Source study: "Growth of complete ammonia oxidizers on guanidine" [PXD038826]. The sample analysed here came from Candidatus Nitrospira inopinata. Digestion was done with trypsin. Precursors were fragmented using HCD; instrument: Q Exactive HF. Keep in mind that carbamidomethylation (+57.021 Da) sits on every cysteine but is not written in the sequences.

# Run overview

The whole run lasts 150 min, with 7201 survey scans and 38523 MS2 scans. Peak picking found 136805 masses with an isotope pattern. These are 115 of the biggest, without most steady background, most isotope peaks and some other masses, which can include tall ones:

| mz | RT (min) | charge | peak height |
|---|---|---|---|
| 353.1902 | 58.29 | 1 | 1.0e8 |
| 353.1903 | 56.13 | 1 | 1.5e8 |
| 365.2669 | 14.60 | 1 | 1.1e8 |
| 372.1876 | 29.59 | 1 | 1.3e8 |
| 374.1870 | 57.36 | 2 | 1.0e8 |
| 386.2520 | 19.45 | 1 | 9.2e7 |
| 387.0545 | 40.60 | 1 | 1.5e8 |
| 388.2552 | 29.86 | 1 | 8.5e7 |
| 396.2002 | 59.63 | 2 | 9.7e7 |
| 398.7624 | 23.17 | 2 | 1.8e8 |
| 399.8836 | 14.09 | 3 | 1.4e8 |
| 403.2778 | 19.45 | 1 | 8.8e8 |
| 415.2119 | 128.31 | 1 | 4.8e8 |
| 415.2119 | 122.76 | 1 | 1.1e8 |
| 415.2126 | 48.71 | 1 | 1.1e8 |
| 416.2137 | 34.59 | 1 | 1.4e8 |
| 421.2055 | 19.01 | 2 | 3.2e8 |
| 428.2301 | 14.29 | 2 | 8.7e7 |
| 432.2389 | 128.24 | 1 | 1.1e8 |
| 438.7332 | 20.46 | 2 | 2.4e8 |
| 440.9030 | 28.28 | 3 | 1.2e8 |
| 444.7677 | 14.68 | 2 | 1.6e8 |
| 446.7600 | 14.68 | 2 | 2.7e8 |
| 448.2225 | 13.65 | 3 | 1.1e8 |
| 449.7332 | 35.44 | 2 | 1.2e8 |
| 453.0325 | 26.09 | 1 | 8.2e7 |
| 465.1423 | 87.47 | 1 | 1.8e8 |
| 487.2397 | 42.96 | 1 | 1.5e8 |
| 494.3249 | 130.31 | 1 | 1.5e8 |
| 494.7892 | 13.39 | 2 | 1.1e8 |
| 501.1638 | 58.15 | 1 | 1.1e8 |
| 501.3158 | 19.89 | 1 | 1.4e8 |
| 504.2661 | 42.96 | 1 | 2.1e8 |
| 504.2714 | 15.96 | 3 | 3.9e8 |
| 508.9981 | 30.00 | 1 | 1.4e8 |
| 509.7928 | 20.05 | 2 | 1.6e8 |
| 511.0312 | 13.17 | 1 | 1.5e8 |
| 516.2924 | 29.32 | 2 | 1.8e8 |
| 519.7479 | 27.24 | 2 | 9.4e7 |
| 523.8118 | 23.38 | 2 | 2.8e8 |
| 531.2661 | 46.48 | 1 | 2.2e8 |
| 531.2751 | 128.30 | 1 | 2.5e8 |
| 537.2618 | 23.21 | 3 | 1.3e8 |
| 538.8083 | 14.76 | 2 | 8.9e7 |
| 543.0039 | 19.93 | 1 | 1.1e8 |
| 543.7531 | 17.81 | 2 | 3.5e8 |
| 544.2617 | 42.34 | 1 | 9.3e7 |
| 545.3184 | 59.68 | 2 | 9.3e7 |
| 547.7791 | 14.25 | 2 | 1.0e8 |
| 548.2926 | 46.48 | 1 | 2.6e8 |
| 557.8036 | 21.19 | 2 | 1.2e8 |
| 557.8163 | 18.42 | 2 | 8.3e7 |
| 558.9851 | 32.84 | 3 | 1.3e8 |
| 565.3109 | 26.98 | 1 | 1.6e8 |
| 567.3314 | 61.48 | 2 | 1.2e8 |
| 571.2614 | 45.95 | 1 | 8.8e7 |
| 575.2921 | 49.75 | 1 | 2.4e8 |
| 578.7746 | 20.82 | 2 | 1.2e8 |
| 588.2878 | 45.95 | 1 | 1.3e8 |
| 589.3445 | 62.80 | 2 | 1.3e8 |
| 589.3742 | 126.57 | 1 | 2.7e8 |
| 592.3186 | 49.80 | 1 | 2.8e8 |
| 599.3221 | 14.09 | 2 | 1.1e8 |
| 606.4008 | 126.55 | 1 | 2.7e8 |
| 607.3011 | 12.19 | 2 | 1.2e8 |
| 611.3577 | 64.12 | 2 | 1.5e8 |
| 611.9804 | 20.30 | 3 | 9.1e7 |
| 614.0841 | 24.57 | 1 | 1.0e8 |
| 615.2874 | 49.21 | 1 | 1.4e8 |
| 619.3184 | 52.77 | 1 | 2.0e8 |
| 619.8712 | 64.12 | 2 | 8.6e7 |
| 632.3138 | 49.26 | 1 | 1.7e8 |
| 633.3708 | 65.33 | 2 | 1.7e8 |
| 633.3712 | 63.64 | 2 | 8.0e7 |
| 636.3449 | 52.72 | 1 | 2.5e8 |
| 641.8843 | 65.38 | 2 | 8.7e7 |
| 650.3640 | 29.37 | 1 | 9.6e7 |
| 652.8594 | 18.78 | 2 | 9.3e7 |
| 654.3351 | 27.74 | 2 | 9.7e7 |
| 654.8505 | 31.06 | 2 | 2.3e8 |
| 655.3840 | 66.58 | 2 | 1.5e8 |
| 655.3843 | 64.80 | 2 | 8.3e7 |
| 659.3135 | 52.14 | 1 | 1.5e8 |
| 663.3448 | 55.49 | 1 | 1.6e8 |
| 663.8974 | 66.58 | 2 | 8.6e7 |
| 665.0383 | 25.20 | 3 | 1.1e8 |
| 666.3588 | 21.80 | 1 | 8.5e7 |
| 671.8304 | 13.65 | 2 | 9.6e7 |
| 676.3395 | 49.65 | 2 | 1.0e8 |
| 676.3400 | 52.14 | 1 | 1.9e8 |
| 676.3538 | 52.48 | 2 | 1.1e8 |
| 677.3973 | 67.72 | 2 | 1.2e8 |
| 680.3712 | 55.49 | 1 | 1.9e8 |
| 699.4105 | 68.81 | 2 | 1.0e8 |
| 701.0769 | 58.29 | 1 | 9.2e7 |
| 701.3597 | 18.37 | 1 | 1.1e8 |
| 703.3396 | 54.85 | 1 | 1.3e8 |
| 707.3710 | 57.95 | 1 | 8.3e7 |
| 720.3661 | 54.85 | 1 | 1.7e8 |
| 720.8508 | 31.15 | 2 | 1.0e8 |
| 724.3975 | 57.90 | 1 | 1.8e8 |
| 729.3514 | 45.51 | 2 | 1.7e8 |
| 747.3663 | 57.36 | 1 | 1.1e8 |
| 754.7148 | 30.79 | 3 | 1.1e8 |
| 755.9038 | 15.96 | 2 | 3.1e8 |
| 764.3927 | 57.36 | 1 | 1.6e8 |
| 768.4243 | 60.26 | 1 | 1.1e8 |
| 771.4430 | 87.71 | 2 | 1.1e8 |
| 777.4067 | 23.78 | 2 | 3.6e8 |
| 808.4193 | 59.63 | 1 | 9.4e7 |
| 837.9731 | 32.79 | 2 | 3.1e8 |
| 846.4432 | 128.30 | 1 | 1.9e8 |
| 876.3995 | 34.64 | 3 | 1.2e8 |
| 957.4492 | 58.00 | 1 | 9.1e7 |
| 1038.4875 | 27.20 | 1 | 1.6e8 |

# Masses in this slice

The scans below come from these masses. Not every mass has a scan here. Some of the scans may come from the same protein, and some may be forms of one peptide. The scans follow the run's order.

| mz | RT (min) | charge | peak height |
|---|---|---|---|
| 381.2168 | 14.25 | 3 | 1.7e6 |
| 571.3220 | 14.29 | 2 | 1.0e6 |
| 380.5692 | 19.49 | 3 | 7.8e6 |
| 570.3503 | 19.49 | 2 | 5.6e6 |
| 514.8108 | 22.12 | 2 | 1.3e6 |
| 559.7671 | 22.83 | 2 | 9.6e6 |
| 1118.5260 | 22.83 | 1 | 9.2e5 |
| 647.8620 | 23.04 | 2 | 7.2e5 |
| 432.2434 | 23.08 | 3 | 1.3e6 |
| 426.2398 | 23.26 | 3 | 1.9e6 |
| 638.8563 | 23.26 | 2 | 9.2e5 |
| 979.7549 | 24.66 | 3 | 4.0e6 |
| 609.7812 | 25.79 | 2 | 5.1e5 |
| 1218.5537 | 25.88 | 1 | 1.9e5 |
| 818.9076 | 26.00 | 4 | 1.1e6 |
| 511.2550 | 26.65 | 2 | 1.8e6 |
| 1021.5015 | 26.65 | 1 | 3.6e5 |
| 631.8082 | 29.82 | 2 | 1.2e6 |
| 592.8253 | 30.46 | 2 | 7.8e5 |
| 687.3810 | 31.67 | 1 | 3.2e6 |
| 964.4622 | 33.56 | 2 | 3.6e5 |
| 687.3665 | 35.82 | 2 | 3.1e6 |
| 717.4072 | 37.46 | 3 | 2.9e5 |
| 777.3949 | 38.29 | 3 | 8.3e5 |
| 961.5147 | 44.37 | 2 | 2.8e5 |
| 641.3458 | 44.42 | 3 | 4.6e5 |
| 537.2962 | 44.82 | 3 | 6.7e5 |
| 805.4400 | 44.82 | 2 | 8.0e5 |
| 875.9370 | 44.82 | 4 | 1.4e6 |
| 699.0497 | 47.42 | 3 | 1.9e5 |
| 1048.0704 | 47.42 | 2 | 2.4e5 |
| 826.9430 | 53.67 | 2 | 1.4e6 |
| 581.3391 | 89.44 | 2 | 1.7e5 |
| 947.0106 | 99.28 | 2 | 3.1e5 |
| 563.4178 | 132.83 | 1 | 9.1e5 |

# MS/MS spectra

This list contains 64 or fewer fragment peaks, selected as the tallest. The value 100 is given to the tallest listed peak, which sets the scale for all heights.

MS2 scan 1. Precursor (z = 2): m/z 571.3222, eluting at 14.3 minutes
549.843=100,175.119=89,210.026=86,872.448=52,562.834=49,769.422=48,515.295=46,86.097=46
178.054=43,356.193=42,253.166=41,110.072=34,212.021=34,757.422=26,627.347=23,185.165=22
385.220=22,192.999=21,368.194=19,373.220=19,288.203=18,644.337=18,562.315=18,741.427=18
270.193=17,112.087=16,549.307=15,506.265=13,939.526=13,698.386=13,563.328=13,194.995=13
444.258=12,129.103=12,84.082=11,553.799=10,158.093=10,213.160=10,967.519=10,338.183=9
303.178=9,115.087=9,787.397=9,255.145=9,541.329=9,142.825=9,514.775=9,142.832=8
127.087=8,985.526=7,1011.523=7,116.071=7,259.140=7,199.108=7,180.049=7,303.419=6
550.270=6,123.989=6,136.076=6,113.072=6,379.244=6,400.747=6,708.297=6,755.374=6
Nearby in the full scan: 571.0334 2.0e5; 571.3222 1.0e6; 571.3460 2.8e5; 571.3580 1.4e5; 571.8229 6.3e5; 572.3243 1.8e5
Marked peaks: y1 +R at 175.119 | y3 +PT at 373.220 | y4 +A at 444.258 | y5 +A at 515.295 | y6 +E at 644.337 | y7 +L at 757.422 | y8 +D at 872.448 | y9 2+ +R at 514.775 | b2 +LR at 270.193 | b3 +D at 385.220 | b5 +LE at 627.347 | b6 +A at 698.386 | b7 +A at 769.422 | b9 +PT at 967.519 | y1-NH3 at 158.093 | y2-NH3 at 259.140 | y3-NH3 at 356.193 | y9-NH3 at 1011.523 | y9-NH3 2+ at 506.265 | b2-NH3 at 253.166 | b3-NH3 at 368.194 | a7 at 741.427 | a9 at 939.526 | precursor-H2O 2+ at 562.315 | PT internal at 199.108 | imm. L/I at 86.097 | imm. R-NH3 at 112.087
Possible identities:
* LRDLEAAPTR | very strong

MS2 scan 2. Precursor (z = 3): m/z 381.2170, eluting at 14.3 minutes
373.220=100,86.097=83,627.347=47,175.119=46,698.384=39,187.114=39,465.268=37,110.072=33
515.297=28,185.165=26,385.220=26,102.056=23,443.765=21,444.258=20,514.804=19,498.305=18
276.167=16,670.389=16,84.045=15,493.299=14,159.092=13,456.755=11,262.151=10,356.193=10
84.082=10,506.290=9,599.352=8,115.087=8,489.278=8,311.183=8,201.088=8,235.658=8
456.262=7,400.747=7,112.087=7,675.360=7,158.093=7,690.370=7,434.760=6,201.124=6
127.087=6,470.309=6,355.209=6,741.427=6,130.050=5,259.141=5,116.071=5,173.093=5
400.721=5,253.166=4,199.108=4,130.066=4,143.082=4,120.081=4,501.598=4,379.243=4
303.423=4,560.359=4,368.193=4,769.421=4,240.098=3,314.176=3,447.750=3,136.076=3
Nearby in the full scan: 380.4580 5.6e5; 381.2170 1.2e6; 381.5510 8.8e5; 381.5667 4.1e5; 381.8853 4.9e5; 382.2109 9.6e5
The same neutral mass as scan 1, at another charge and at about the same time. The peaks in common include that scan's b3, b5, b6, b7, y1, y3, y4 and y5.
Marked peaks: y1 +R at 175.119 | y2 +T at 276.167 | y3 +P at 373.220 | y3 2+ at 187.114 | y4 +A at 444.258 | y5 +A at 515.297 | b3 +LRD at 385.220 | b4 +L at 498.305 | b5 +E at 627.347 | b5 2+ at 314.176 | b6 +A at 698.384 | b7 +A at 769.421 | y1-NH3 at 158.093 | y2-NH3 at 259.141 | y3-H2O at 355.209 | y3-NH3 at 356.193 | b2-NH3 at 253.166 | b2-NH3 2+ at 127.087 | b3-NH3 at 368.193 | a4 at 470.309 | a5 at 599.352 | a6 at 670.389 | a7 at 741.427 | AA-CO internal at 115.087 | AA internal at 143.082 | EA-CO internal at 173.093 | PT internal at 199.108 | EA internal at 201.088 | imm. E-H2O at 84.045 | imm. L/I at 86.097 | imm. E at 102.056 | imm. R-NH3 at 112.087
Possible identities:
* LRDLEAAPTR | very strong

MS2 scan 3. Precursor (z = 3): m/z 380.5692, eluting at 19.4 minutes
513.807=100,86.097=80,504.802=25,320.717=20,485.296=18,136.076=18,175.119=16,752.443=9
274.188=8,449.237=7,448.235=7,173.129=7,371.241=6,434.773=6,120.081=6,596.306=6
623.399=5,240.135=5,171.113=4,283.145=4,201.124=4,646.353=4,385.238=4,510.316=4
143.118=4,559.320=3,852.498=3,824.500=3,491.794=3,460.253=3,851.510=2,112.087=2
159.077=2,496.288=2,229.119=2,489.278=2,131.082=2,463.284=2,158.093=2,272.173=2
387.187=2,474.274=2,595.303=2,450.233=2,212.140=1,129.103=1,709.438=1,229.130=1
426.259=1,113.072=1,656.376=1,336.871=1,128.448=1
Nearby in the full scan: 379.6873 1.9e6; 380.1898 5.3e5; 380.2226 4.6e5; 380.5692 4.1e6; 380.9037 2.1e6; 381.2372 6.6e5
Marked peaks: y1 +R at 175.119 | y2 +V at 274.188 | y3 +P at 371.241 | y5 2+ +IR at 320.717 | y7 2+ +VE at 434.773 | y8 2+ +T at 485.296 | y9 2+ +G at 513.807 | b2 +IG at 171.113 | y1-NH3 at 158.093 | y4-NH3 at 510.316 | y5-NH3 at 623.399 | y7-NH3 at 851.510 | y7-NH3 2+ at 426.259 | y9-H2O 2+ at 504.802 | a2 at 143.118 | GT-CO internal at 131.082 | GT internal at 159.077 | TV-CO internal at 173.129 | TV internal at 201.124 | VE internal at 229.119 | GTVE internal at 387.187 | EIRP internal at 496.288 | imm. L/I at 86.097 | imm. R-NH3 at 112.087
Possible identities:
* IGTVEIRPVR | very strong

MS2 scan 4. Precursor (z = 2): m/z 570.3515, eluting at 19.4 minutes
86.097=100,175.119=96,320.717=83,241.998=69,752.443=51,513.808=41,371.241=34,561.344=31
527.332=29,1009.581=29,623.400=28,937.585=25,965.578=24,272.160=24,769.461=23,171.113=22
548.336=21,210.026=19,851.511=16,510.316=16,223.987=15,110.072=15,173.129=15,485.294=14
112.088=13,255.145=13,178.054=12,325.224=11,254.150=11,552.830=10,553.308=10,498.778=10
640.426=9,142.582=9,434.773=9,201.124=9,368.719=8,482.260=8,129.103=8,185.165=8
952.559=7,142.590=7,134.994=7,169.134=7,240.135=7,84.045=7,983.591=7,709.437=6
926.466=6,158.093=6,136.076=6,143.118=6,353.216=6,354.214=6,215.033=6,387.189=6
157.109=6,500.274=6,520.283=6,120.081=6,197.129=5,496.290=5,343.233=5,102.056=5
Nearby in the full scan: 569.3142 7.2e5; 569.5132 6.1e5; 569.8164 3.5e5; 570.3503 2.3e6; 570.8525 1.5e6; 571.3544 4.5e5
Same neutral mass as scan 3, at another charge and at about the same time. Recurring here: that scan's b2, y1, y3, y5 2+, y7 2+, y8 2+ and y9 2+.
Marked peaks: y1 +R at 175.119 | y3 +PV at 371.241 | y5 +IR at 640.426 | y5 2+ at 320.717 | y7 2+ +VE at 434.773 | y8 2+ +T at 485.294 | y9 2+ +G at 513.808 | b2 +IG at 171.113 | b3 +T at 272.160 | b5 +VE at 500.274 | b7 +IR at 769.461 | b9 +PV at 965.578 | y1-H2O at 157.109 | y1-NH3 at 158.093 | y3-NH3 at 354.214 | y4-NH3 at 510.316 | y5-NH3 at 623.400 | y7-NH3 at 851.511 | y8-NH3 at 952.559 | y9-NH3 at 1009.581 | b3-H2O at 254.150 | b4-H2O at 353.216 | b5-H2O at 482.260 | a2 at 143.118 | a9 at 937.585 | precursor-H2O 2+ at 561.344 | PV-CO internal at 169.134 | TV-CO internal at 173.129 | PV internal at 197.129 | TV internal at 201.124 | GTVE internal at 387.189 | EIRP internal at 496.290 | imm. E-H2O at 84.045 | imm. L/I at 86.097 | imm. E at 102.056 | imm. R-NH3 at 112.088
Possible identities:
* IGTVEIRPVR | very strong

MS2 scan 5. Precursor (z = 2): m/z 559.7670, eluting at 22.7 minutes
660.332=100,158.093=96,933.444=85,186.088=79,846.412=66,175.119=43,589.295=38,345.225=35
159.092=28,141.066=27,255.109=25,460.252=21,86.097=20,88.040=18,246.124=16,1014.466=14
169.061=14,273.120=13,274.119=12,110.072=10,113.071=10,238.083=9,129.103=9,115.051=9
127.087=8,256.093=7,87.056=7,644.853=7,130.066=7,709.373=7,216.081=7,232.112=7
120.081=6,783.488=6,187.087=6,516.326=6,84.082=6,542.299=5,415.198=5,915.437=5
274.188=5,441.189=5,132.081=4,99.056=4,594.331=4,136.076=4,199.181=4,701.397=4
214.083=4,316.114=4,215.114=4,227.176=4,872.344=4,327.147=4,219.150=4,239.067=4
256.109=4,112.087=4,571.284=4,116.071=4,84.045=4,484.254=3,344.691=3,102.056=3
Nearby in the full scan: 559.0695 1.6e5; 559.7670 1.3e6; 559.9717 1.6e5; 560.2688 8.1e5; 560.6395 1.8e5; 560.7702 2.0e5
Marked peaks: y1 +R at 175.119 | y2 +V at 274.188 | y3 +A at 345.225 | y4 +D at 460.252 | y5 +E at 589.295 | y6 +A at 660.332 | y7 +W at 846.412 | y8 +S at 933.444 | b2 +NA at 186.088 | b3 +S at 273.120 | y5-H2O at 571.284 | y7-NH3 2+ at 415.198 | y8-H2O at 915.437 | b2-NH3 at 169.061 | b3-H2O at 255.109 | b3-NH3 at 256.093 | b4-H2O at 441.189 | a1 at 87.056 | a2 at 158.093 | SW-CO internal at 246.124 | SW-H2O internal at 256.109 | SW internal at 274.119 | AED internal at 316.114 | imm. E-H2O at 84.045 | imm. D at 88.040 | imm. E at 102.056 | imm. R-NH3 at 112.087 | imm. W at 159.092
Possible identities:
* NASWAEDAVR | very strong

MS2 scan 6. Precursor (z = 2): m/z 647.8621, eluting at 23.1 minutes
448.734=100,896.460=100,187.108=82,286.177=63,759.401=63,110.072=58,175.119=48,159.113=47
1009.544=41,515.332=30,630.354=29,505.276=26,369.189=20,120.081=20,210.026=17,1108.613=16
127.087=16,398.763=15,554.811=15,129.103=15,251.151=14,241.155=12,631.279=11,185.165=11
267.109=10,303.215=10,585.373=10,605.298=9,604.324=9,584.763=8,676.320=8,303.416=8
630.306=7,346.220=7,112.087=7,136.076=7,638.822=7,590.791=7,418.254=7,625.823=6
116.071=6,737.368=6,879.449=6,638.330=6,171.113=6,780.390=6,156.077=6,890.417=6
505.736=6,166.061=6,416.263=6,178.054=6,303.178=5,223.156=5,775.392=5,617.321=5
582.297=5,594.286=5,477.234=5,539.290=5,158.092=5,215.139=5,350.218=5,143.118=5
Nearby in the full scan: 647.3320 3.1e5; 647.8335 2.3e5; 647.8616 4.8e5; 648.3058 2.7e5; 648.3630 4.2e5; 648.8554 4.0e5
Marked peaks: y1 +R at 175.119 | y2 +Q at 303.178 | y3 +L at 416.263 | y4 +V at 515.332 | y5 +D at 630.354 | y6 +E at 759.401 | y7 +H at 896.460 | y7 2+ at 448.734 | y8 +I at 1009.544 | y8 2+ at 505.276 | y9 +V at 1108.613 | y9 2+ at 554.811 | b2 +SV at 187.108 | b3 +V at 286.177 | b7 at 780.390 | y1-NH3 at 158.092 | a2 at 159.113 | IH-CO internal at 223.156 | IH internal at 251.151 | HE internal at 267.109 | VIH internal at 350.218 | imm. H at 110.072 | imm. R-NH3 at 112.087
Possible identities:
* SVVIHEDVLQR | very strong

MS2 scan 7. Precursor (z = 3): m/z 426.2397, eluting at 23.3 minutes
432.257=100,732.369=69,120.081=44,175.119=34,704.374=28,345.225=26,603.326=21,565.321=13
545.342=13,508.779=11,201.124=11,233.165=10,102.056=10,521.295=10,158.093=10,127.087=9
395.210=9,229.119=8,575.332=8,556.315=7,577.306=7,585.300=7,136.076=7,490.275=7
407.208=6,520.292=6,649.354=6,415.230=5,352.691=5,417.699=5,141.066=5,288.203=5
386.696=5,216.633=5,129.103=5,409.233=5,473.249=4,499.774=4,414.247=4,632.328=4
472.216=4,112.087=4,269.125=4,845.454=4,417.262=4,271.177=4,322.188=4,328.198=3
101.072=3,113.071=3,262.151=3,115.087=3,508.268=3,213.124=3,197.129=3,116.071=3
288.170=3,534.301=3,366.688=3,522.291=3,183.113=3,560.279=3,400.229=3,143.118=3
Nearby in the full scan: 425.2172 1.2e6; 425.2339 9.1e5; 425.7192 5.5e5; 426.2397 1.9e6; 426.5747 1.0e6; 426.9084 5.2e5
Marked peaks: y1 +R at 175.119 | y2 +L at 288.203 | y3 +G at 345.225 | y4 +S at 432.257 | y4 2+ at 216.633 | y5 +I at 545.342 | y9 2+ at 508.779 | y10 2+ +I at 565.321 | b3 +FIR at 417.262 | b5 +GE at 603.326 | b6 +E at 732.369 | b6 2+ at 366.688 | b7 +I at 845.454 | y1-NH3 at 158.093 | y2-NH3 at 271.177 | y3-NH3 at 328.198 | y4-H2O at 414.247 | y4-NH3 at 415.230 | y9-H2O 2+ at 499.774 | y10-H2O 2+ at 556.315 | a2 at 233.165 | a5 at 575.332 | a6 at 704.374 | IS-H2O internal at 183.113 | IS internal at 201.124 | RGEE internal at 472.216 | imm. E at 102.056 | imm. R-NH3 at 112.087 | imm. F at 120.081
Possible identities:
* FIRGEEISGLR | very strong

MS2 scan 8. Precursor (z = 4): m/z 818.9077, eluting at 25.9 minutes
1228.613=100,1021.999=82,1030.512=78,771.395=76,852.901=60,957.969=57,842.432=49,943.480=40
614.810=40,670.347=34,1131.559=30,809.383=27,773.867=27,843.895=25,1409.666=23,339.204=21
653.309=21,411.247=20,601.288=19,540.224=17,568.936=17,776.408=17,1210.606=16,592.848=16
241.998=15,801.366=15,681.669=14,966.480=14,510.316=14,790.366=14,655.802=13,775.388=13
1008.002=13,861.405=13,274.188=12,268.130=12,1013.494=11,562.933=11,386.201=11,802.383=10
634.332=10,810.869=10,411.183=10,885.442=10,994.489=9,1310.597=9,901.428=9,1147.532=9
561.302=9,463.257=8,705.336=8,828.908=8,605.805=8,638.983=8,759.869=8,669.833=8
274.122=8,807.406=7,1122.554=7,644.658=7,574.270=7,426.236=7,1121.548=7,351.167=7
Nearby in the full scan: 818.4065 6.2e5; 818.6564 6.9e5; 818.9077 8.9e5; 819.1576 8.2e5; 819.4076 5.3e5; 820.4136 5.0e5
Marked peaks: y2 +VR at 274.188 | y3 +H at 411.247 | y4 +V at 510.316 | y5 +C at 670.347 | y6 +T at 771.395 | y6 2+ at 386.201 | y7 +A at 842.432 | y8 +T at 943.480 | y9 +S at 1030.512 | y10 +T at 1131.559 | y11 +P at 1228.613 | y11 2+ at 614.810 | b2 +LC at 274.122 | b3 +H at 411.183 | b4 +E at 540.224 | b5 +L at 653.309 | b6 +H at 790.366 | b7 +A at 861.405 | b10 +TGQ at 1147.532 | b10 2+ at 574.270 | b11 +Y at 1310.597 | b11 2+ at 655.802 | b12 +V at 1409.666 | b12 2+ at 705.336 | b13 2+ +H at 773.867 | b14 2+ +A at 809.383 | b15 2+ +S at 852.901 | b15 3+ at 568.936 | b16 2+ +P at 901.428 | b16 3+ at 601.288 | b17 2+ +L at 957.969 | b17 3+ at 638.983 | b18 2+ +Q at 1021.999 | b18 3+ at 681.669 | y9-NH3 at 1013.494 | y11-H2O at 1210.606 | y11-H2O 2+ at 605.805 | y12-H2O 2+ at 669.833 | y14-NH3 2+ at 775.388 | b15-H2O 2+ at 843.895 | PLQ internal at 339.204 | SPLQ internal at 426.236
Possible identities:
* LCHELHATGQYVHASPLQPTSTATCVHVR isolated at M+2 | very strong

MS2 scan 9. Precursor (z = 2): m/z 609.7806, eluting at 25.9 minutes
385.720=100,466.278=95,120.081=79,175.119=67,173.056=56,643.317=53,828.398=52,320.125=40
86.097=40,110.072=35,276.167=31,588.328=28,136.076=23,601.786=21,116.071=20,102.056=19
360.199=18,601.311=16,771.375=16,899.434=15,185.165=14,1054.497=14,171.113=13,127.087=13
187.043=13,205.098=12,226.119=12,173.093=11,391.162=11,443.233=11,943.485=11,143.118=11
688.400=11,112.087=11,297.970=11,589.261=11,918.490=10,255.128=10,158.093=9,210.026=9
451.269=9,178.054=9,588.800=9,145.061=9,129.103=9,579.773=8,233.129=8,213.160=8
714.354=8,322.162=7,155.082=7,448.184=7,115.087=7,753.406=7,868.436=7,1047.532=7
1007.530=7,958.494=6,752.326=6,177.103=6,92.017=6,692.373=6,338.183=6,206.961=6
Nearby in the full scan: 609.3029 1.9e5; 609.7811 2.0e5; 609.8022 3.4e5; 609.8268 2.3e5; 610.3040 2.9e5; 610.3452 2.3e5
Marked peaks: y1 +R at 175.119 | y3 +NA at 360.199 | y6 +PAD at 643.317 | y6 2+ at 322.162 | y7 +A at 714.354 | y8 +G at 771.375 | y9 +G at 828.398 | y10 +A at 899.434 | b1 +[Carbamyl]-E at 173.056 | b2 +F at 320.125 | b3 +A at 391.162 | b4 +G at 448.184 | y1-NH3 at 158.093 | a1 at 145.061 | GAP internal at 226.119 | imm. E at 102.056 | imm. R-NH3 at 112.087 | imm. F at 120.081
Possible identities:
* [Carbamyl]-EFAGGAPADNAR | strong

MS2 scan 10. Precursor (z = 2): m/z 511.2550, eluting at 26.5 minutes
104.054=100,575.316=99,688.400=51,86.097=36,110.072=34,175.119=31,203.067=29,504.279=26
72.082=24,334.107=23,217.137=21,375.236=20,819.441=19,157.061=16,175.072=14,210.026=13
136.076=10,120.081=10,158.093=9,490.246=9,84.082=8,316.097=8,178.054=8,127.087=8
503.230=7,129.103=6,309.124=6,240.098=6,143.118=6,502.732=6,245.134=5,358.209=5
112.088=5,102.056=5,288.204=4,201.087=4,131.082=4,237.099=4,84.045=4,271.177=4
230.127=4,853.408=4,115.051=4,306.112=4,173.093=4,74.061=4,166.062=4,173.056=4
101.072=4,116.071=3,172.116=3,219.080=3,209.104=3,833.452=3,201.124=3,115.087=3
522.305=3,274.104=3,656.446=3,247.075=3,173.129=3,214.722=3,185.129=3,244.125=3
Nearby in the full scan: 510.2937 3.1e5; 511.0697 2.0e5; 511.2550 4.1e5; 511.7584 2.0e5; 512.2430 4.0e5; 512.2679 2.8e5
Marked peaks: y1 +R at 175.119 | y2 +I at 288.204 | y3 +S at 375.236 | y4 +E at 504.279 | y5 +A at 575.316 | y6 +L at 688.400 | y7 +M at 819.441 | b2 +SD at 203.067 | b3 +M at 334.107 | y1-NH3 at 158.093 | y2-NH3 at 271.177 | y3-NH3 at 358.209 | b3-H2O at 316.097 | a2 at 175.072 | a3 at 306.112 | AE-CO internal at 173.093 | SI-CO internal at 173.129 | LA internal at 185.129 | AE internal at 201.087 | SI internal at 201.124 | ML-CO internal at 217.137 | DM-CO internal at 219.080 | ML internal at 245.134 | DM internal at 247.075 | imm. E-H2O at 84.045 | imm. L/I at 86.097 | imm. E at 102.056 | imm. M at 104.054 | imm. R-NH3 at 112.088
Possible identities:
* SDMLAESIR | very strong

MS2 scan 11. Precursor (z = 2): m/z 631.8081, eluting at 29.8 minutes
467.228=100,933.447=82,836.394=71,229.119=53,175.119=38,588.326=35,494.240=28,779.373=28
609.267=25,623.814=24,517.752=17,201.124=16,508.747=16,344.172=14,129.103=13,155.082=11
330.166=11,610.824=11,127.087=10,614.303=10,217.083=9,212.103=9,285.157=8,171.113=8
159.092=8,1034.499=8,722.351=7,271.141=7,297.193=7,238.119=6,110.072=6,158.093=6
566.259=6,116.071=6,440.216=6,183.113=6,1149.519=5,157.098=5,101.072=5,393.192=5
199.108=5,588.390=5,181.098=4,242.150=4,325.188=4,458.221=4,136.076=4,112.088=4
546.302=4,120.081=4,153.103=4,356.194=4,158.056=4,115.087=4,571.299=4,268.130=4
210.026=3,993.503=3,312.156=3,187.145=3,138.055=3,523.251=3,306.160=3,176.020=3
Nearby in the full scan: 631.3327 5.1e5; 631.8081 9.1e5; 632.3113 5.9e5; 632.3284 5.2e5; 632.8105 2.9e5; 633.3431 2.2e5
Marked peaks: y1 +R at 175.119 | y2 +M at 306.160 | y3 +S at 393.192 | y4 +T at 494.240 | y5 +D at 609.267 | y6 +L at 722.351 | y7 +G at 779.373 | y8 +G at 836.394 | y9 +P at 933.447 | y9 2+ at 467.228 | y10 +T at 1034.499 | y10 2+ at 517.752 | y11 +D at 1149.519 | b2 +LD at 229.119 | b3 +T at 330.166 | y1-NH3 at 158.093 | y9-H2O 2+ at 458.221 | y10-H2O 2+ at 508.747 | y11-H2O 2+ at 566.259 | b3-H2O at 312.156 | b6-H2O at 523.251 | a2 at 201.124 | PG-CO internal at 127.087 | PG internal at 155.082 | GL internal at 171.113 | TP-H2O internal at 181.098 | TP internal at 199.108 | PGG internal at 212.103 | DT internal at 217.083 | PGGL internal at 325.188 | PGGLD internal at 440.216 | imm. R-NH3 at 112.088
Possible identities:
* LDTPGGLDTSMR | very strong

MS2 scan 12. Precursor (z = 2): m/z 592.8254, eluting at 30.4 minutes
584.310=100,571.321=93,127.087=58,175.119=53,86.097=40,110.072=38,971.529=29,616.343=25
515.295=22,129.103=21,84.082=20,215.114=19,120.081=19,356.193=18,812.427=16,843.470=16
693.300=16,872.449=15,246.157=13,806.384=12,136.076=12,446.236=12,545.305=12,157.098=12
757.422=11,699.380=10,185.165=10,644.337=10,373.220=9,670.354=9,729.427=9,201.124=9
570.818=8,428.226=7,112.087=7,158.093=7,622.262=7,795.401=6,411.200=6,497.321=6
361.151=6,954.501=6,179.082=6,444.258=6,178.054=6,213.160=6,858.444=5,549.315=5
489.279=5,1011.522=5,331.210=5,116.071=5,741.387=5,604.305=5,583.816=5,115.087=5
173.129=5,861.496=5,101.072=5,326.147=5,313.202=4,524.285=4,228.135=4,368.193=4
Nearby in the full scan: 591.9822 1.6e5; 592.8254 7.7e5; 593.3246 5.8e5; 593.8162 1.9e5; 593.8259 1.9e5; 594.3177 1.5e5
Compared with scan 1, this peptide measures about 43.01 Da heavier. Recurring here: scan 1's y1, y3, y4, y5, y6, y7 and y8. Shifted by that mass: that scan's b2 to 313.202, b3 to 428.226, b5 to 670.354, b6 to 741.387, b7 to 812.427.
Marked peaks: y1 +R at 175.119 | y3 +PT at 373.220 | y4 +A at 444.258 | y5 +A at 515.295 | y6 +E at 644.337 | y7 +L at 757.422 | y8 +D at 872.449 | b1 +[Carbamyl]-L at 157.098 | b2 +R at 313.202 | b3 +D at 428.226 | b5 +LE at 670.354 | b6 +A at 741.387 | b7 +A at 812.427 | y1-NH3 at 158.093 | y3-NH3 at 356.193 | y9-NH3 at 1011.522 | b3-NH3 at 411.200 | b4-NH3 at 524.285 | b7-NH3 at 795.401 | b8-H2O 2+ at 446.236 | a1 at 129.103 | precursor-H2O 2+ at 583.816 | precursor-NH3 2+ at 584.310 | imm. L/I at 86.097 | imm. R-NH3 at 112.087
Possible identities:
* [Carbamyl]-LRDLEAAPTR | strong

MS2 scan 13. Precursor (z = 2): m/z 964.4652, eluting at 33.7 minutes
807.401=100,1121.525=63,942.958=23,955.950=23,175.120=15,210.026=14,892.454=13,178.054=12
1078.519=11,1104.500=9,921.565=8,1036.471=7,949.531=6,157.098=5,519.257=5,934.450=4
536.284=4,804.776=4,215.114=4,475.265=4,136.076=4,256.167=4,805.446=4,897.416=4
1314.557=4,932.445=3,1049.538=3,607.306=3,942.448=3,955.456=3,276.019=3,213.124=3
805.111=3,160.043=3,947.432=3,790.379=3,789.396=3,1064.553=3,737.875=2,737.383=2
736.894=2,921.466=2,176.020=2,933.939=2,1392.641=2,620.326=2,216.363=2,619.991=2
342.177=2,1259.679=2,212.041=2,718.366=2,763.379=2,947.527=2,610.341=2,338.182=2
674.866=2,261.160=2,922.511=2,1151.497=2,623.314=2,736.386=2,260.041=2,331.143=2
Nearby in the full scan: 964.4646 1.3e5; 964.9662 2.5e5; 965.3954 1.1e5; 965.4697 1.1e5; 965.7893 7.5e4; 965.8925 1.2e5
Marked peaks: y1 +R at 175.120 | y2 +Y at 338.182 | y4 +PT at 536.284 | y5 +S at 623.314 | y7 +PS at 807.401 | y9 +ND at 1036.471 | y10 +D at 1151.497 | y11 +Y at 1314.557 | b1 +[Carbamyl]-I at 157.098 | b2 +V at 256.167 | b7 at 892.454 | b9 +ND at 1121.525 | b12 +PSS at 1392.641 | y4-NH3 at 519.257 | y7-H2O at 789.396 | y7-NH3 at 790.379 | b9-NH3 at 1104.500 | precursor-H2O 2+ at 955.456 | precursor-NH3 2+ at 955.950 | imm. Y at 136.076
Possible identities:
* [Carbamyl]-IVTTRYDNDPSSPTYR | strong

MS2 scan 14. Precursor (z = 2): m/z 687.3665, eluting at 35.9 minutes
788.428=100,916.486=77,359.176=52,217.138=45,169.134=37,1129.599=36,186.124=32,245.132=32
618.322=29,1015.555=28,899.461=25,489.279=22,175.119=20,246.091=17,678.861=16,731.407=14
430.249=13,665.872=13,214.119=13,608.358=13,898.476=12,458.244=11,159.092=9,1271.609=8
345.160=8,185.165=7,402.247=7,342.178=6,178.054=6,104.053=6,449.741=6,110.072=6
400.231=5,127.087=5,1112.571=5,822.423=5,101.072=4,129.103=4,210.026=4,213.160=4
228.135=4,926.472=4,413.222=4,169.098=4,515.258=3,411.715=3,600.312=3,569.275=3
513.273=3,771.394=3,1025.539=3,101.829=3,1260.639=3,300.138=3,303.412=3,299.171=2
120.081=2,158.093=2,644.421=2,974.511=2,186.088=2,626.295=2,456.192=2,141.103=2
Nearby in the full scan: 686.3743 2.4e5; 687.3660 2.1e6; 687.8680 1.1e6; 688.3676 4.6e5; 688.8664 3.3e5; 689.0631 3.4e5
Marked peaks: y1 +R at 175.119 | y4 +GGL at 402.247 | y5 +S at 489.279 | y6 +E at 618.322 | y7 +I at 731.407 | y8 +G at 788.428 | y9 +Q at 916.486 | y10 +V at 1015.555 | y11 +N at 1129.599 | y12 +M at 1260.639 | b2 +LM at 245.132 | b3 +N at 359.176 | b4 +V at 458.244 | y1-NH3 at 158.093 | y6-H2O at 600.312 | y8-NH3 at 771.394 | y9-H2O at 898.476 | y9-NH3 at 899.461 | y9-H2O 2+ at 449.741 | y11-NH3 at 1112.571 | b5-NH3 at 569.275 | b6-NH3 at 626.295 | a2 at 217.138 | a4 at 430.249 | QG internal at 186.088 | NV-CO internal at 186.124 | NV internal at 214.119 | VQ internal at 228.135 | MN internal at 246.091 | QGI internal at 299.171 | NVQ internal at 342.178 | MNV internal at 345.160 | imm. Q at 101.072 | imm. M at 104.053
Possible identities:
* LMNVQGIESGGLR | very strong

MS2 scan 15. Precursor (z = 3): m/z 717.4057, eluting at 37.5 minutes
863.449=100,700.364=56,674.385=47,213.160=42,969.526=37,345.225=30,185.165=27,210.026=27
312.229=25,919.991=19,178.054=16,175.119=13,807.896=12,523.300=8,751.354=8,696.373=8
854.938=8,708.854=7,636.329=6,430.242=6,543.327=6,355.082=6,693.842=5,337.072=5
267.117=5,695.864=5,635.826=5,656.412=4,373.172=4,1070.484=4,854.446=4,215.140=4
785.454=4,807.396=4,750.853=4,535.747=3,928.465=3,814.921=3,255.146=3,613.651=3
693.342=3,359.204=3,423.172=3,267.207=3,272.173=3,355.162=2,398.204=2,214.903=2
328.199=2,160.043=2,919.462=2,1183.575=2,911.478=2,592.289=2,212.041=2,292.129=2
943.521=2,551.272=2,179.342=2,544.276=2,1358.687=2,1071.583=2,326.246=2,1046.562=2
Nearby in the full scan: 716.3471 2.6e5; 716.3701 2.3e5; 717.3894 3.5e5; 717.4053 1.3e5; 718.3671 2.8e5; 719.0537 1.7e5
Marked peaks: y1 +R at 175.119 | y2 +P at 272.173 | y3 +S at 359.204 | y4 +A at 430.242 | y5 +L at 543.327 | y6 +I at 656.412 | y7 +E at 785.454 | y9 +SA at 943.521 | y10 +Q at 1071.583 | y13 +GTE at 1358.687 | y16 2+ +GGR at 814.921 | y17 2+ +P at 863.449 | y18 2+ +L at 919.991 | y19 2+ +V at 969.526 | b2 +LV at 213.160 | b3 +V at 312.229 | y2-NH3 at 255.146 | y17-H2O 2+ at 854.446 | y17-NH3 2+ at 854.938 | y18-NH3 2+ at 911.478 | a2 at 185.165
Possible identities:
* LVVLPGGRGTEQSAEILASPR | very strong

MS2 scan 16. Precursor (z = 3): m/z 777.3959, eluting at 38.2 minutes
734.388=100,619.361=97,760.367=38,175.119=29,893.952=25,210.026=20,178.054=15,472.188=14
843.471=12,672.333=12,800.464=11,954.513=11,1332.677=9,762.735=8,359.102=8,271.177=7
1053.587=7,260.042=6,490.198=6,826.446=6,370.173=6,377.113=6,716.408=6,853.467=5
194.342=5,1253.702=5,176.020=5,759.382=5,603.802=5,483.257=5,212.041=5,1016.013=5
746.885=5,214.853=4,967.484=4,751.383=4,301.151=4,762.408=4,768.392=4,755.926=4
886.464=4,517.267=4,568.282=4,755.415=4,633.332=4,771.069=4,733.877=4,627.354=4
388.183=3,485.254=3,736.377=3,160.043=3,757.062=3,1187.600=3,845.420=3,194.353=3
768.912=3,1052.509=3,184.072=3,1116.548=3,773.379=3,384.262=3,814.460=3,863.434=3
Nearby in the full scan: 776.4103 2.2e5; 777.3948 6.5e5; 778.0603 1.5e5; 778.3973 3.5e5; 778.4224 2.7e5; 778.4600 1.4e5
Marked peaks: no assignments
Possible identities: not identified

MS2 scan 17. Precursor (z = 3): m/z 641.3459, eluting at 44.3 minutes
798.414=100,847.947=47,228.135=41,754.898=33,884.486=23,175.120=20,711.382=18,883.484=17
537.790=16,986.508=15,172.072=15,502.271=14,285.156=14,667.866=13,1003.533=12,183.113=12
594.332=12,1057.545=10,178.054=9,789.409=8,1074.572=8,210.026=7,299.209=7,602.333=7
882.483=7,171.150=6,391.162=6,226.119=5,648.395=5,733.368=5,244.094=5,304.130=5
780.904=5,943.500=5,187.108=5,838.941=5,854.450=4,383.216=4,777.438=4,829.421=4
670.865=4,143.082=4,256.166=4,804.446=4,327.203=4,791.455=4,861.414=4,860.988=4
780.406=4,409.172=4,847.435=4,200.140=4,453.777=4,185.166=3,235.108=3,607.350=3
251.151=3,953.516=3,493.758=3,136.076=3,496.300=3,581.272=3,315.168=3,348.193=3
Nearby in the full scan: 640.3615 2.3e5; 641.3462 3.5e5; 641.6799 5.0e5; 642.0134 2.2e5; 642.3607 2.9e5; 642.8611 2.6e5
Marked peaks: y1 +R at 175.120 | y5 at 648.395 | y6 +E at 777.438 | y8 +PE at 1003.533 | y8 2+ at 502.271 | y9 +A at 1074.572 | y9 2+ at 537.790 | y10 2+ +I at 594.332 | y11 2+ +F at 667.866 | y12 2+ +S at 711.382 | y13 2+ +S at 754.898 | y14 2+ +S at 798.414 | y15 2+ +V at 847.947 | b3 +AGV at 228.135 | b4 +V at 327.203 | y8-NH3 at 986.508 | y8-NH3 2+ at 493.758 | y9-NH3 at 1057.545 | y14-H2O 2+ at 789.409 | y15-H2O 2+ at 838.941 | a3 at 200.140 | a4 at 299.209 | VS internal at 187.108 | SF internal at 235.108 | GVV internal at 256.166 | SFI internal at 348.193 | SSSF internal at 409.172
Possible identities:
* AGVVSSSFIAPEEFGLRR | very strong

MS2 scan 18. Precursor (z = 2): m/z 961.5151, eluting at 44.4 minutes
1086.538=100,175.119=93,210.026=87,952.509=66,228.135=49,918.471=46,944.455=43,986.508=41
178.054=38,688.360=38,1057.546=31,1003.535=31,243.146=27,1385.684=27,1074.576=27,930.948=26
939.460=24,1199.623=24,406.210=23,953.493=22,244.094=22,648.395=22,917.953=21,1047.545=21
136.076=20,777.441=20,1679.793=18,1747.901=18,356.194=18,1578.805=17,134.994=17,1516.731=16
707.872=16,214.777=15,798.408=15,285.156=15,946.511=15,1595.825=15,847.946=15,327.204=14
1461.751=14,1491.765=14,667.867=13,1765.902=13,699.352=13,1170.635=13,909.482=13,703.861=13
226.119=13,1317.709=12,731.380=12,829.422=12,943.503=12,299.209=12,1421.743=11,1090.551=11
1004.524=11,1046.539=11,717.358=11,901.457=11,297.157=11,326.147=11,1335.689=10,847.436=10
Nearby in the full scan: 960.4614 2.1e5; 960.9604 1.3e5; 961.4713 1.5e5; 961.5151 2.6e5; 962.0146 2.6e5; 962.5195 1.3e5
Same neutral mass as scan 17, at another charge and at about the same time. Recurring here: scan 17's y1, y5, y6, y8, y9, y11 2+, y14 2+ and y15 2+.
Marked peaks: y1 +R at 175.119 | y5 at 648.395 | y6 +E at 777.441 | y8 +PE at 1003.535 | y9 +A at 1074.576 | y11 2+ +FI at 667.867 | y12 +S at 1421.743 | y14 +SS at 1595.825 | y14 2+ at 798.408 | y15 2+ +V at 847.946 | b3 +AGV at 228.135 | b4 +V at 327.204 | b17 at 1747.901 | y8-NH3 at 986.508 | y9-NH3 at 1057.546 | y10-NH3 at 1170.635 | y11-NH3 at 1317.709 | y13-NH3 at 1491.765 | y14-NH3 at 1578.805 | b8-H2O at 717.358 | a4 at 299.209 | precursor-H2O 2+ at 952.509
Possible identities:
* AGVVSSSFIAPEEFGLRR | very strong

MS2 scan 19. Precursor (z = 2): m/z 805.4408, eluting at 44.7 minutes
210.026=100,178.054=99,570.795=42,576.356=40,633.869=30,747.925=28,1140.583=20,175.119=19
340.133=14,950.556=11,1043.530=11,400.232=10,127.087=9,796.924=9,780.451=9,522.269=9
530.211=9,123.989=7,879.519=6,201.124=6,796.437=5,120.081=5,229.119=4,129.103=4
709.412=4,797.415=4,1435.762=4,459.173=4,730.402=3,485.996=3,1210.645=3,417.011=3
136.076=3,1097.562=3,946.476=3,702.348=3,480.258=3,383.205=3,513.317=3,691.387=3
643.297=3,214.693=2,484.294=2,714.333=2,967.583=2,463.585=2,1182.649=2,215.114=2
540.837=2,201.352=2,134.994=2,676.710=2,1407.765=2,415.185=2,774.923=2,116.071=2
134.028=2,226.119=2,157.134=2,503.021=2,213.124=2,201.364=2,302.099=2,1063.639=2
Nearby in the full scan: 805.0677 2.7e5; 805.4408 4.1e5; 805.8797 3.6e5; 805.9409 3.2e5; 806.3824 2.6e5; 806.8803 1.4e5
Marked peaks: y1 +R at 175.119 | y4 +PGA at 400.232 | y5 +I at 513.317 | y10 at 967.583 | y10 2+ at 484.294 | y11 2+ +I at 540.837 | y12 2+ +A at 576.356 | y13 2+ +D at 633.869 | y14 2+ +D at 691.387 | y15 2+ +L at 747.925 | b2 +DL at 229.119 | b4 +DD at 459.173 | b5 +A at 530.211 | b6 +I at 643.297 | b7 +A at 714.333 | b11 at 1097.562 | b12 +I at 1210.645 | b15 +PGA at 1435.762 | y4-NH3 at 383.205 | y7-NH3 at 709.412 | y8-NH3 at 780.451 | y9-NH3 at 879.519 | y10-NH3 at 950.556 | y11-NH3 at 1063.639 | a2 at 201.124 | a12 at 1182.649 | a15 at 1407.765 | precursor-H2O 2+ at 796.437 | precursor-NH3 2+ at 796.924 | PGA internal at 226.119 | DDA internal at 302.099 | LDDA internal at 415.185
Possible identities:
* DLDDAIAVAGRIPGAR | very strong

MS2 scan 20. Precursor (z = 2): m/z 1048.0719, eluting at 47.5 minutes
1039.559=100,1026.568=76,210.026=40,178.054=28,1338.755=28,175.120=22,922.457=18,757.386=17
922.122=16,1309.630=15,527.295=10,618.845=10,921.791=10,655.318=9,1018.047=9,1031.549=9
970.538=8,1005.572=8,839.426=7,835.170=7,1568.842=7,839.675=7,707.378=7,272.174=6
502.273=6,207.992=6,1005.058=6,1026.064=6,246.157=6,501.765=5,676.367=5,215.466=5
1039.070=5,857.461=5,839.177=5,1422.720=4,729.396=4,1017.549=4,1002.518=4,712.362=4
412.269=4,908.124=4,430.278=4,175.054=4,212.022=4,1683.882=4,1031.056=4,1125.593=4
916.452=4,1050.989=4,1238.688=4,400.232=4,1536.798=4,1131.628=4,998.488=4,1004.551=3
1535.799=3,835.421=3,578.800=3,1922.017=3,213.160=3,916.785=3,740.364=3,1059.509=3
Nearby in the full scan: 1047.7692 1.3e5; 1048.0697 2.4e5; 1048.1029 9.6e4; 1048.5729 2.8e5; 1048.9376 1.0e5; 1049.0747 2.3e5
Marked peaks: y1 +R at 175.120 | y2 +A at 246.157 | y5 +GAQ at 502.273 | y7 +QV at 729.396 | y8 +Q at 857.461 | y9 +I at 970.538 | y13 at 1338.755 | y15 +TE at 1568.842 | y16 +D at 1683.882 | b3 +[Carbamyl]-IVR at 412.269 | b4 +D at 527.295 | b6 +TE at 757.386 | b10 at 1125.593 | b11 +I at 1238.688 | y18-NH3 at 1922.017 | b6-NH3 at 740.364 | precursor-H2O 2+ at 1039.070 | precursor-NH3 2+ at 1039.559
Possible identities:
* [Carbamyl]-IVRDTEPTGIIQQVGAQAR | strong

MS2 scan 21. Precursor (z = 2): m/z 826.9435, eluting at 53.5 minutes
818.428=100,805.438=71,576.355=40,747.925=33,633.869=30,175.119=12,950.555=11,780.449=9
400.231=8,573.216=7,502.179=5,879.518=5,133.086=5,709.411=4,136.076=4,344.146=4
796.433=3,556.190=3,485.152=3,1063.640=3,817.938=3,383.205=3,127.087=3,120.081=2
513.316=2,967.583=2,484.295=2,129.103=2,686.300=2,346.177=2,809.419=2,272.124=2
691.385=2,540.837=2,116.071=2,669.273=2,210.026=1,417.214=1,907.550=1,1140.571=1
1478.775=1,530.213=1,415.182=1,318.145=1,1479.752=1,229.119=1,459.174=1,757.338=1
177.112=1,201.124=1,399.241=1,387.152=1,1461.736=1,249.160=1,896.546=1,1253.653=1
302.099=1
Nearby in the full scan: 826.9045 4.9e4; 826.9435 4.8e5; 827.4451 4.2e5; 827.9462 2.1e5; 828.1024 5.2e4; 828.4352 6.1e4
Marked peaks: y1 +R at 175.119 | y4 +PGA at 400.231 | y5 +I at 513.316 | y8 2+ +AGR at 399.241 | y9 +V at 896.546 | y10 +A at 967.583 | y10 2+ at 484.295 | y11 2+ +I at 540.837 | y12 2+ +A at 576.355 | y13 2+ +D at 633.869 | y14 2+ +D at 691.385 | y15 2+ +L at 747.925 | b2 +[Carbamyl]-DL at 272.124 | b3 +D at 387.152 | b4 +D at 502.179 | b5 +A at 573.216 | b6 +I at 686.300 | b7 +A at 757.338 | b11 at 1140.571 | b12 +I at 1253.653 | b15 +PGA at 1478.775 | y4-NH3 at 383.205 | y7-NH3 at 709.411 | y8-NH3 at 780.449 | y9-NH3 at 879.518 | y10-NH3 at 950.555 | y11-NH3 at 1063.640 | b15-NH3 at 1461.736 | precursor-H2O 2+ at 817.938 | precursor-NH3 2+ at 818.428 | LD-CO internal at 201.124 | LD internal at 229.119 | DDA internal at 302.099 | LDD internal at 344.146 | LDDA internal at 415.182
Possible identities:
* [Carbamyl]-DLDDAIAVAGRIPGAR | weak

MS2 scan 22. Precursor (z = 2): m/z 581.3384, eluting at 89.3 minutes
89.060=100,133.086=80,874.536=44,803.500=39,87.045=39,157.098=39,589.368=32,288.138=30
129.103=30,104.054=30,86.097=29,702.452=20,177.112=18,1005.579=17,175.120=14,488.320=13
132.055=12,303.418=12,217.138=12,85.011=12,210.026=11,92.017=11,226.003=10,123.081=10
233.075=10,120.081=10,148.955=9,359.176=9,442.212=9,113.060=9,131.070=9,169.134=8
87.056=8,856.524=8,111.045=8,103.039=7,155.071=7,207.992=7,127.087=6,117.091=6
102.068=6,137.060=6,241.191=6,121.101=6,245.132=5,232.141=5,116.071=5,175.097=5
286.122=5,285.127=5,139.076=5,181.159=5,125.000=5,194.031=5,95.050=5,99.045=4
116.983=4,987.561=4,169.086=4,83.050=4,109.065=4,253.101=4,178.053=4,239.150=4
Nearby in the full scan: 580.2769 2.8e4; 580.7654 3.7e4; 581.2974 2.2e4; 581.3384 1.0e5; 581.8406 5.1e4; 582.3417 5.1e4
Marked peaks: y1 +R at 175.120 | y4 +SIL at 488.320 | y5 +T at 589.368 | y6 +I at 702.452 | y7 +T at 803.500 | y8 +A at 874.536 | y9 +M at 1005.579 | b1 +[Carbamyl]-L at 157.098 | b2 +M at 288.138 | b3 +A at 359.176 | b9 at 987.561 | y8-H2O at 856.524 | b4-H2O at 442.212 | a1 at 129.103 | imm. L/I at 86.097 | imm. M at 104.054
Possible identities:
* [Carbamyl]-LMATITSILR | strong

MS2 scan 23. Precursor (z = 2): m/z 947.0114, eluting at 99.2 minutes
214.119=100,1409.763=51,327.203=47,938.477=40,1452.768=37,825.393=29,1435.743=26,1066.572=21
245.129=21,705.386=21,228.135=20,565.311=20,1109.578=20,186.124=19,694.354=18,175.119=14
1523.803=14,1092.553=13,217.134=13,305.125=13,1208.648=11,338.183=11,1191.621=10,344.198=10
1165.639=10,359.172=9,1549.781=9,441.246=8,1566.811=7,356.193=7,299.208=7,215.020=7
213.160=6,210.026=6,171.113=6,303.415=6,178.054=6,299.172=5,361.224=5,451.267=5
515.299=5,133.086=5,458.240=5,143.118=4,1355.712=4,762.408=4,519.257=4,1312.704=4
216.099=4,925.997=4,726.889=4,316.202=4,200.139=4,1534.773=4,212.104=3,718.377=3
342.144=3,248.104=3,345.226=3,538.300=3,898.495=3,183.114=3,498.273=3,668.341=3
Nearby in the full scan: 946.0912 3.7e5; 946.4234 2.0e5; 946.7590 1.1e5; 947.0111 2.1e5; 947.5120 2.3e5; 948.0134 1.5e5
Marked peaks: no assignments
Possible identities: not identified

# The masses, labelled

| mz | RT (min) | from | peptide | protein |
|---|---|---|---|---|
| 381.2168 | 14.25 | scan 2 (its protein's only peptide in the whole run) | LRDLEAAPTR | argK (rests on one peptide) |
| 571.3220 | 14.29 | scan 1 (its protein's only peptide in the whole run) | LRDLEAAPTR | argK (rests on one peptide) |
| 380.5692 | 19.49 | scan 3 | IGTVEIRPVR | YCII-related domain-containing protein (A0A0S4KTL1) |
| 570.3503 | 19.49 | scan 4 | IGTVEIRPVR | YCII-related domain-containing protein (A0A0S4KTL1) |
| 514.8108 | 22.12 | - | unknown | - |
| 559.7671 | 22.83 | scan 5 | NASWAEDAVR | Membrane-bound serine protease (A0A0S4KSY7) |
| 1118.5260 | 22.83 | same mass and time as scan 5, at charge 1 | NASWAEDAVR | Membrane-bound serine protease (A0A0S4KSY7) |
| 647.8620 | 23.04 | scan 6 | SVVIHEDVLQR | Putative Exopolysaccharide biosynthesis related tyrosine-protein kinase (A0A0S4KSL6) |
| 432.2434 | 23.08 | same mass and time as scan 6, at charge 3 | SVVIHEDVLQR | Putative Exopolysaccharide biosynthesis related tyrosine-protein kinase (A0A0S4KSL6) |
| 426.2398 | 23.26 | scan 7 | FIRGEEISGLR | Putative Type IV pilus assembly protein PilY1 (A0A0S4KUQ9) |
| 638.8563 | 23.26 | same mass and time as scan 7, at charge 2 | FIRGEEISGLR | Putative Type IV pilus assembly protein PilY1 (A0A0S4KUQ9) |
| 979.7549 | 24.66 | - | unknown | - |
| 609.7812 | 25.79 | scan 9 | [Carbamyl]-EFAGGAPADNAR | trpD |
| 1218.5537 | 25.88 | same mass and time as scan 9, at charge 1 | [Carbamyl]-EFAGGAPADNAR | trpD |
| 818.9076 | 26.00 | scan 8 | LCHELHATGQYVHASPLQPTSTATCVHVR isolated at M+2 | YCII-related domain-containing protein (A0A0S4KTL1) |
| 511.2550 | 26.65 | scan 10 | SDMLAESIR | YCII-related domain-containing protein (A0A0S4KTL1) |
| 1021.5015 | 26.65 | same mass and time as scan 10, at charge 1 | SDMLAESIR | YCII-related domain-containing protein (A0A0S4KTL1) |
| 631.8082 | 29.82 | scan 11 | LDTPGGLDTSMR | Membrane-bound serine protease (A0A0S4KSY7) |
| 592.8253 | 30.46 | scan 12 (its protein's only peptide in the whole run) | [Carbamyl]-LRDLEAAPTR | argK (rests on one peptide) |
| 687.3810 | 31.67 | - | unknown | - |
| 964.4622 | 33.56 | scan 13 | [Carbamyl]-IVTTRYDNDPSSPTYR | Putative Type IV pilus assembly protein PilY1 (A0A0S4KUQ9) |
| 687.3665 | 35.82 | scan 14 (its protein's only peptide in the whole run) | LMNVQGIESGGLR | iscA (rests on one peptide) |
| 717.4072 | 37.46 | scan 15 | LVVLPGGRGTEQSAEILASPR | Putative Exopolysaccharide biosynthesis related tyrosine-protein kinase (A0A0S4KSL6) |
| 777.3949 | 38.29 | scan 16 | unknown | - |
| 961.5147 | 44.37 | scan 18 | AGVVSSSFIAPEEFGLRR | trpD |
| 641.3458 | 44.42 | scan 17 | AGVVSSSFIAPEEFGLRR | trpD |
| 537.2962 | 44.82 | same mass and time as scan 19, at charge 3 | DLDDAIAVAGRIPGAR | YCII-related domain-containing protein (A0A0S4KTL1) |
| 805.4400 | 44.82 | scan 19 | DLDDAIAVAGRIPGAR | YCII-related domain-containing protein (A0A0S4KTL1) |
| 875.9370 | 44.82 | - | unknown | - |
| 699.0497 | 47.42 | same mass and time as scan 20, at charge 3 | [Carbamyl]-IVRDTEPTGIIQQVGAQAR | Putative Type IV pilus assembly protein PilY1 (A0A0S4KUQ9) |
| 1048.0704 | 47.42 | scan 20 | [Carbamyl]-IVRDTEPTGIIQQVGAQAR | Putative Type IV pilus assembly protein PilY1 (A0A0S4KUQ9) |
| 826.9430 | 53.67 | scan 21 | [Carbamyl]-DLDDAIAVAGRIPGAR (only a guess) | YCII-related domain-containing protein (A0A0S4KTL1), if the peptide is right |
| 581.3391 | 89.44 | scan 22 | [Carbamyl]-LMATITSILR | Putative Type IV pilus assembly protein PilY1 (A0A0S4KUQ9) |
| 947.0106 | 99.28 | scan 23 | unknown | - |
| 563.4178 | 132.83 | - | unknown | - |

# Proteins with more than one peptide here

- Scans 3, 4, 8, 10 and 19: 4 peptides of YCII-related domain-containing protein (NITINOP_1531, A0A0S4KTL1, Candidatus Nitrospira). These scans cover residues 23-60 and 88-113 of its 121 residues. Scan 21 may belong here too.
- Scans 5 and 11: 2 peptides of Membrane-bound serine protease (NITINOP_1307, A0A0S4KSY7, Candidatus Nitrospira). These scans cover residues 82-93 and 178-187 of its 451 residues.
- Scans 6 and 15: 2 peptides of Putative Exopolysaccharide biosynthesis related tyrosine-protein kinase (NITINOP_0406, A0A0S4KSL6, Candidatus Nitrospira). These scans cover residues 43-53 and 163-183 of its 280 residues.
- Scans 7, 13, 20 and 22: 4 peptides of Putative Type IV pilus assembly protein PilY1 (NITINOP_1157, A0A0S4KUQ9, Candidatus Nitrospira). These scans cover residues 262-280, 627-636, 708-723 and 825-835 of its 1476 residues.
- Scans 9, 17 and 18: 2 peptides of Anthranilate phosphoribosyltransferase (trpD, A0A0S4KV69, Candidatus Nitrospira). These scans cover residues 240-257 and 262-273 of its 340 residues.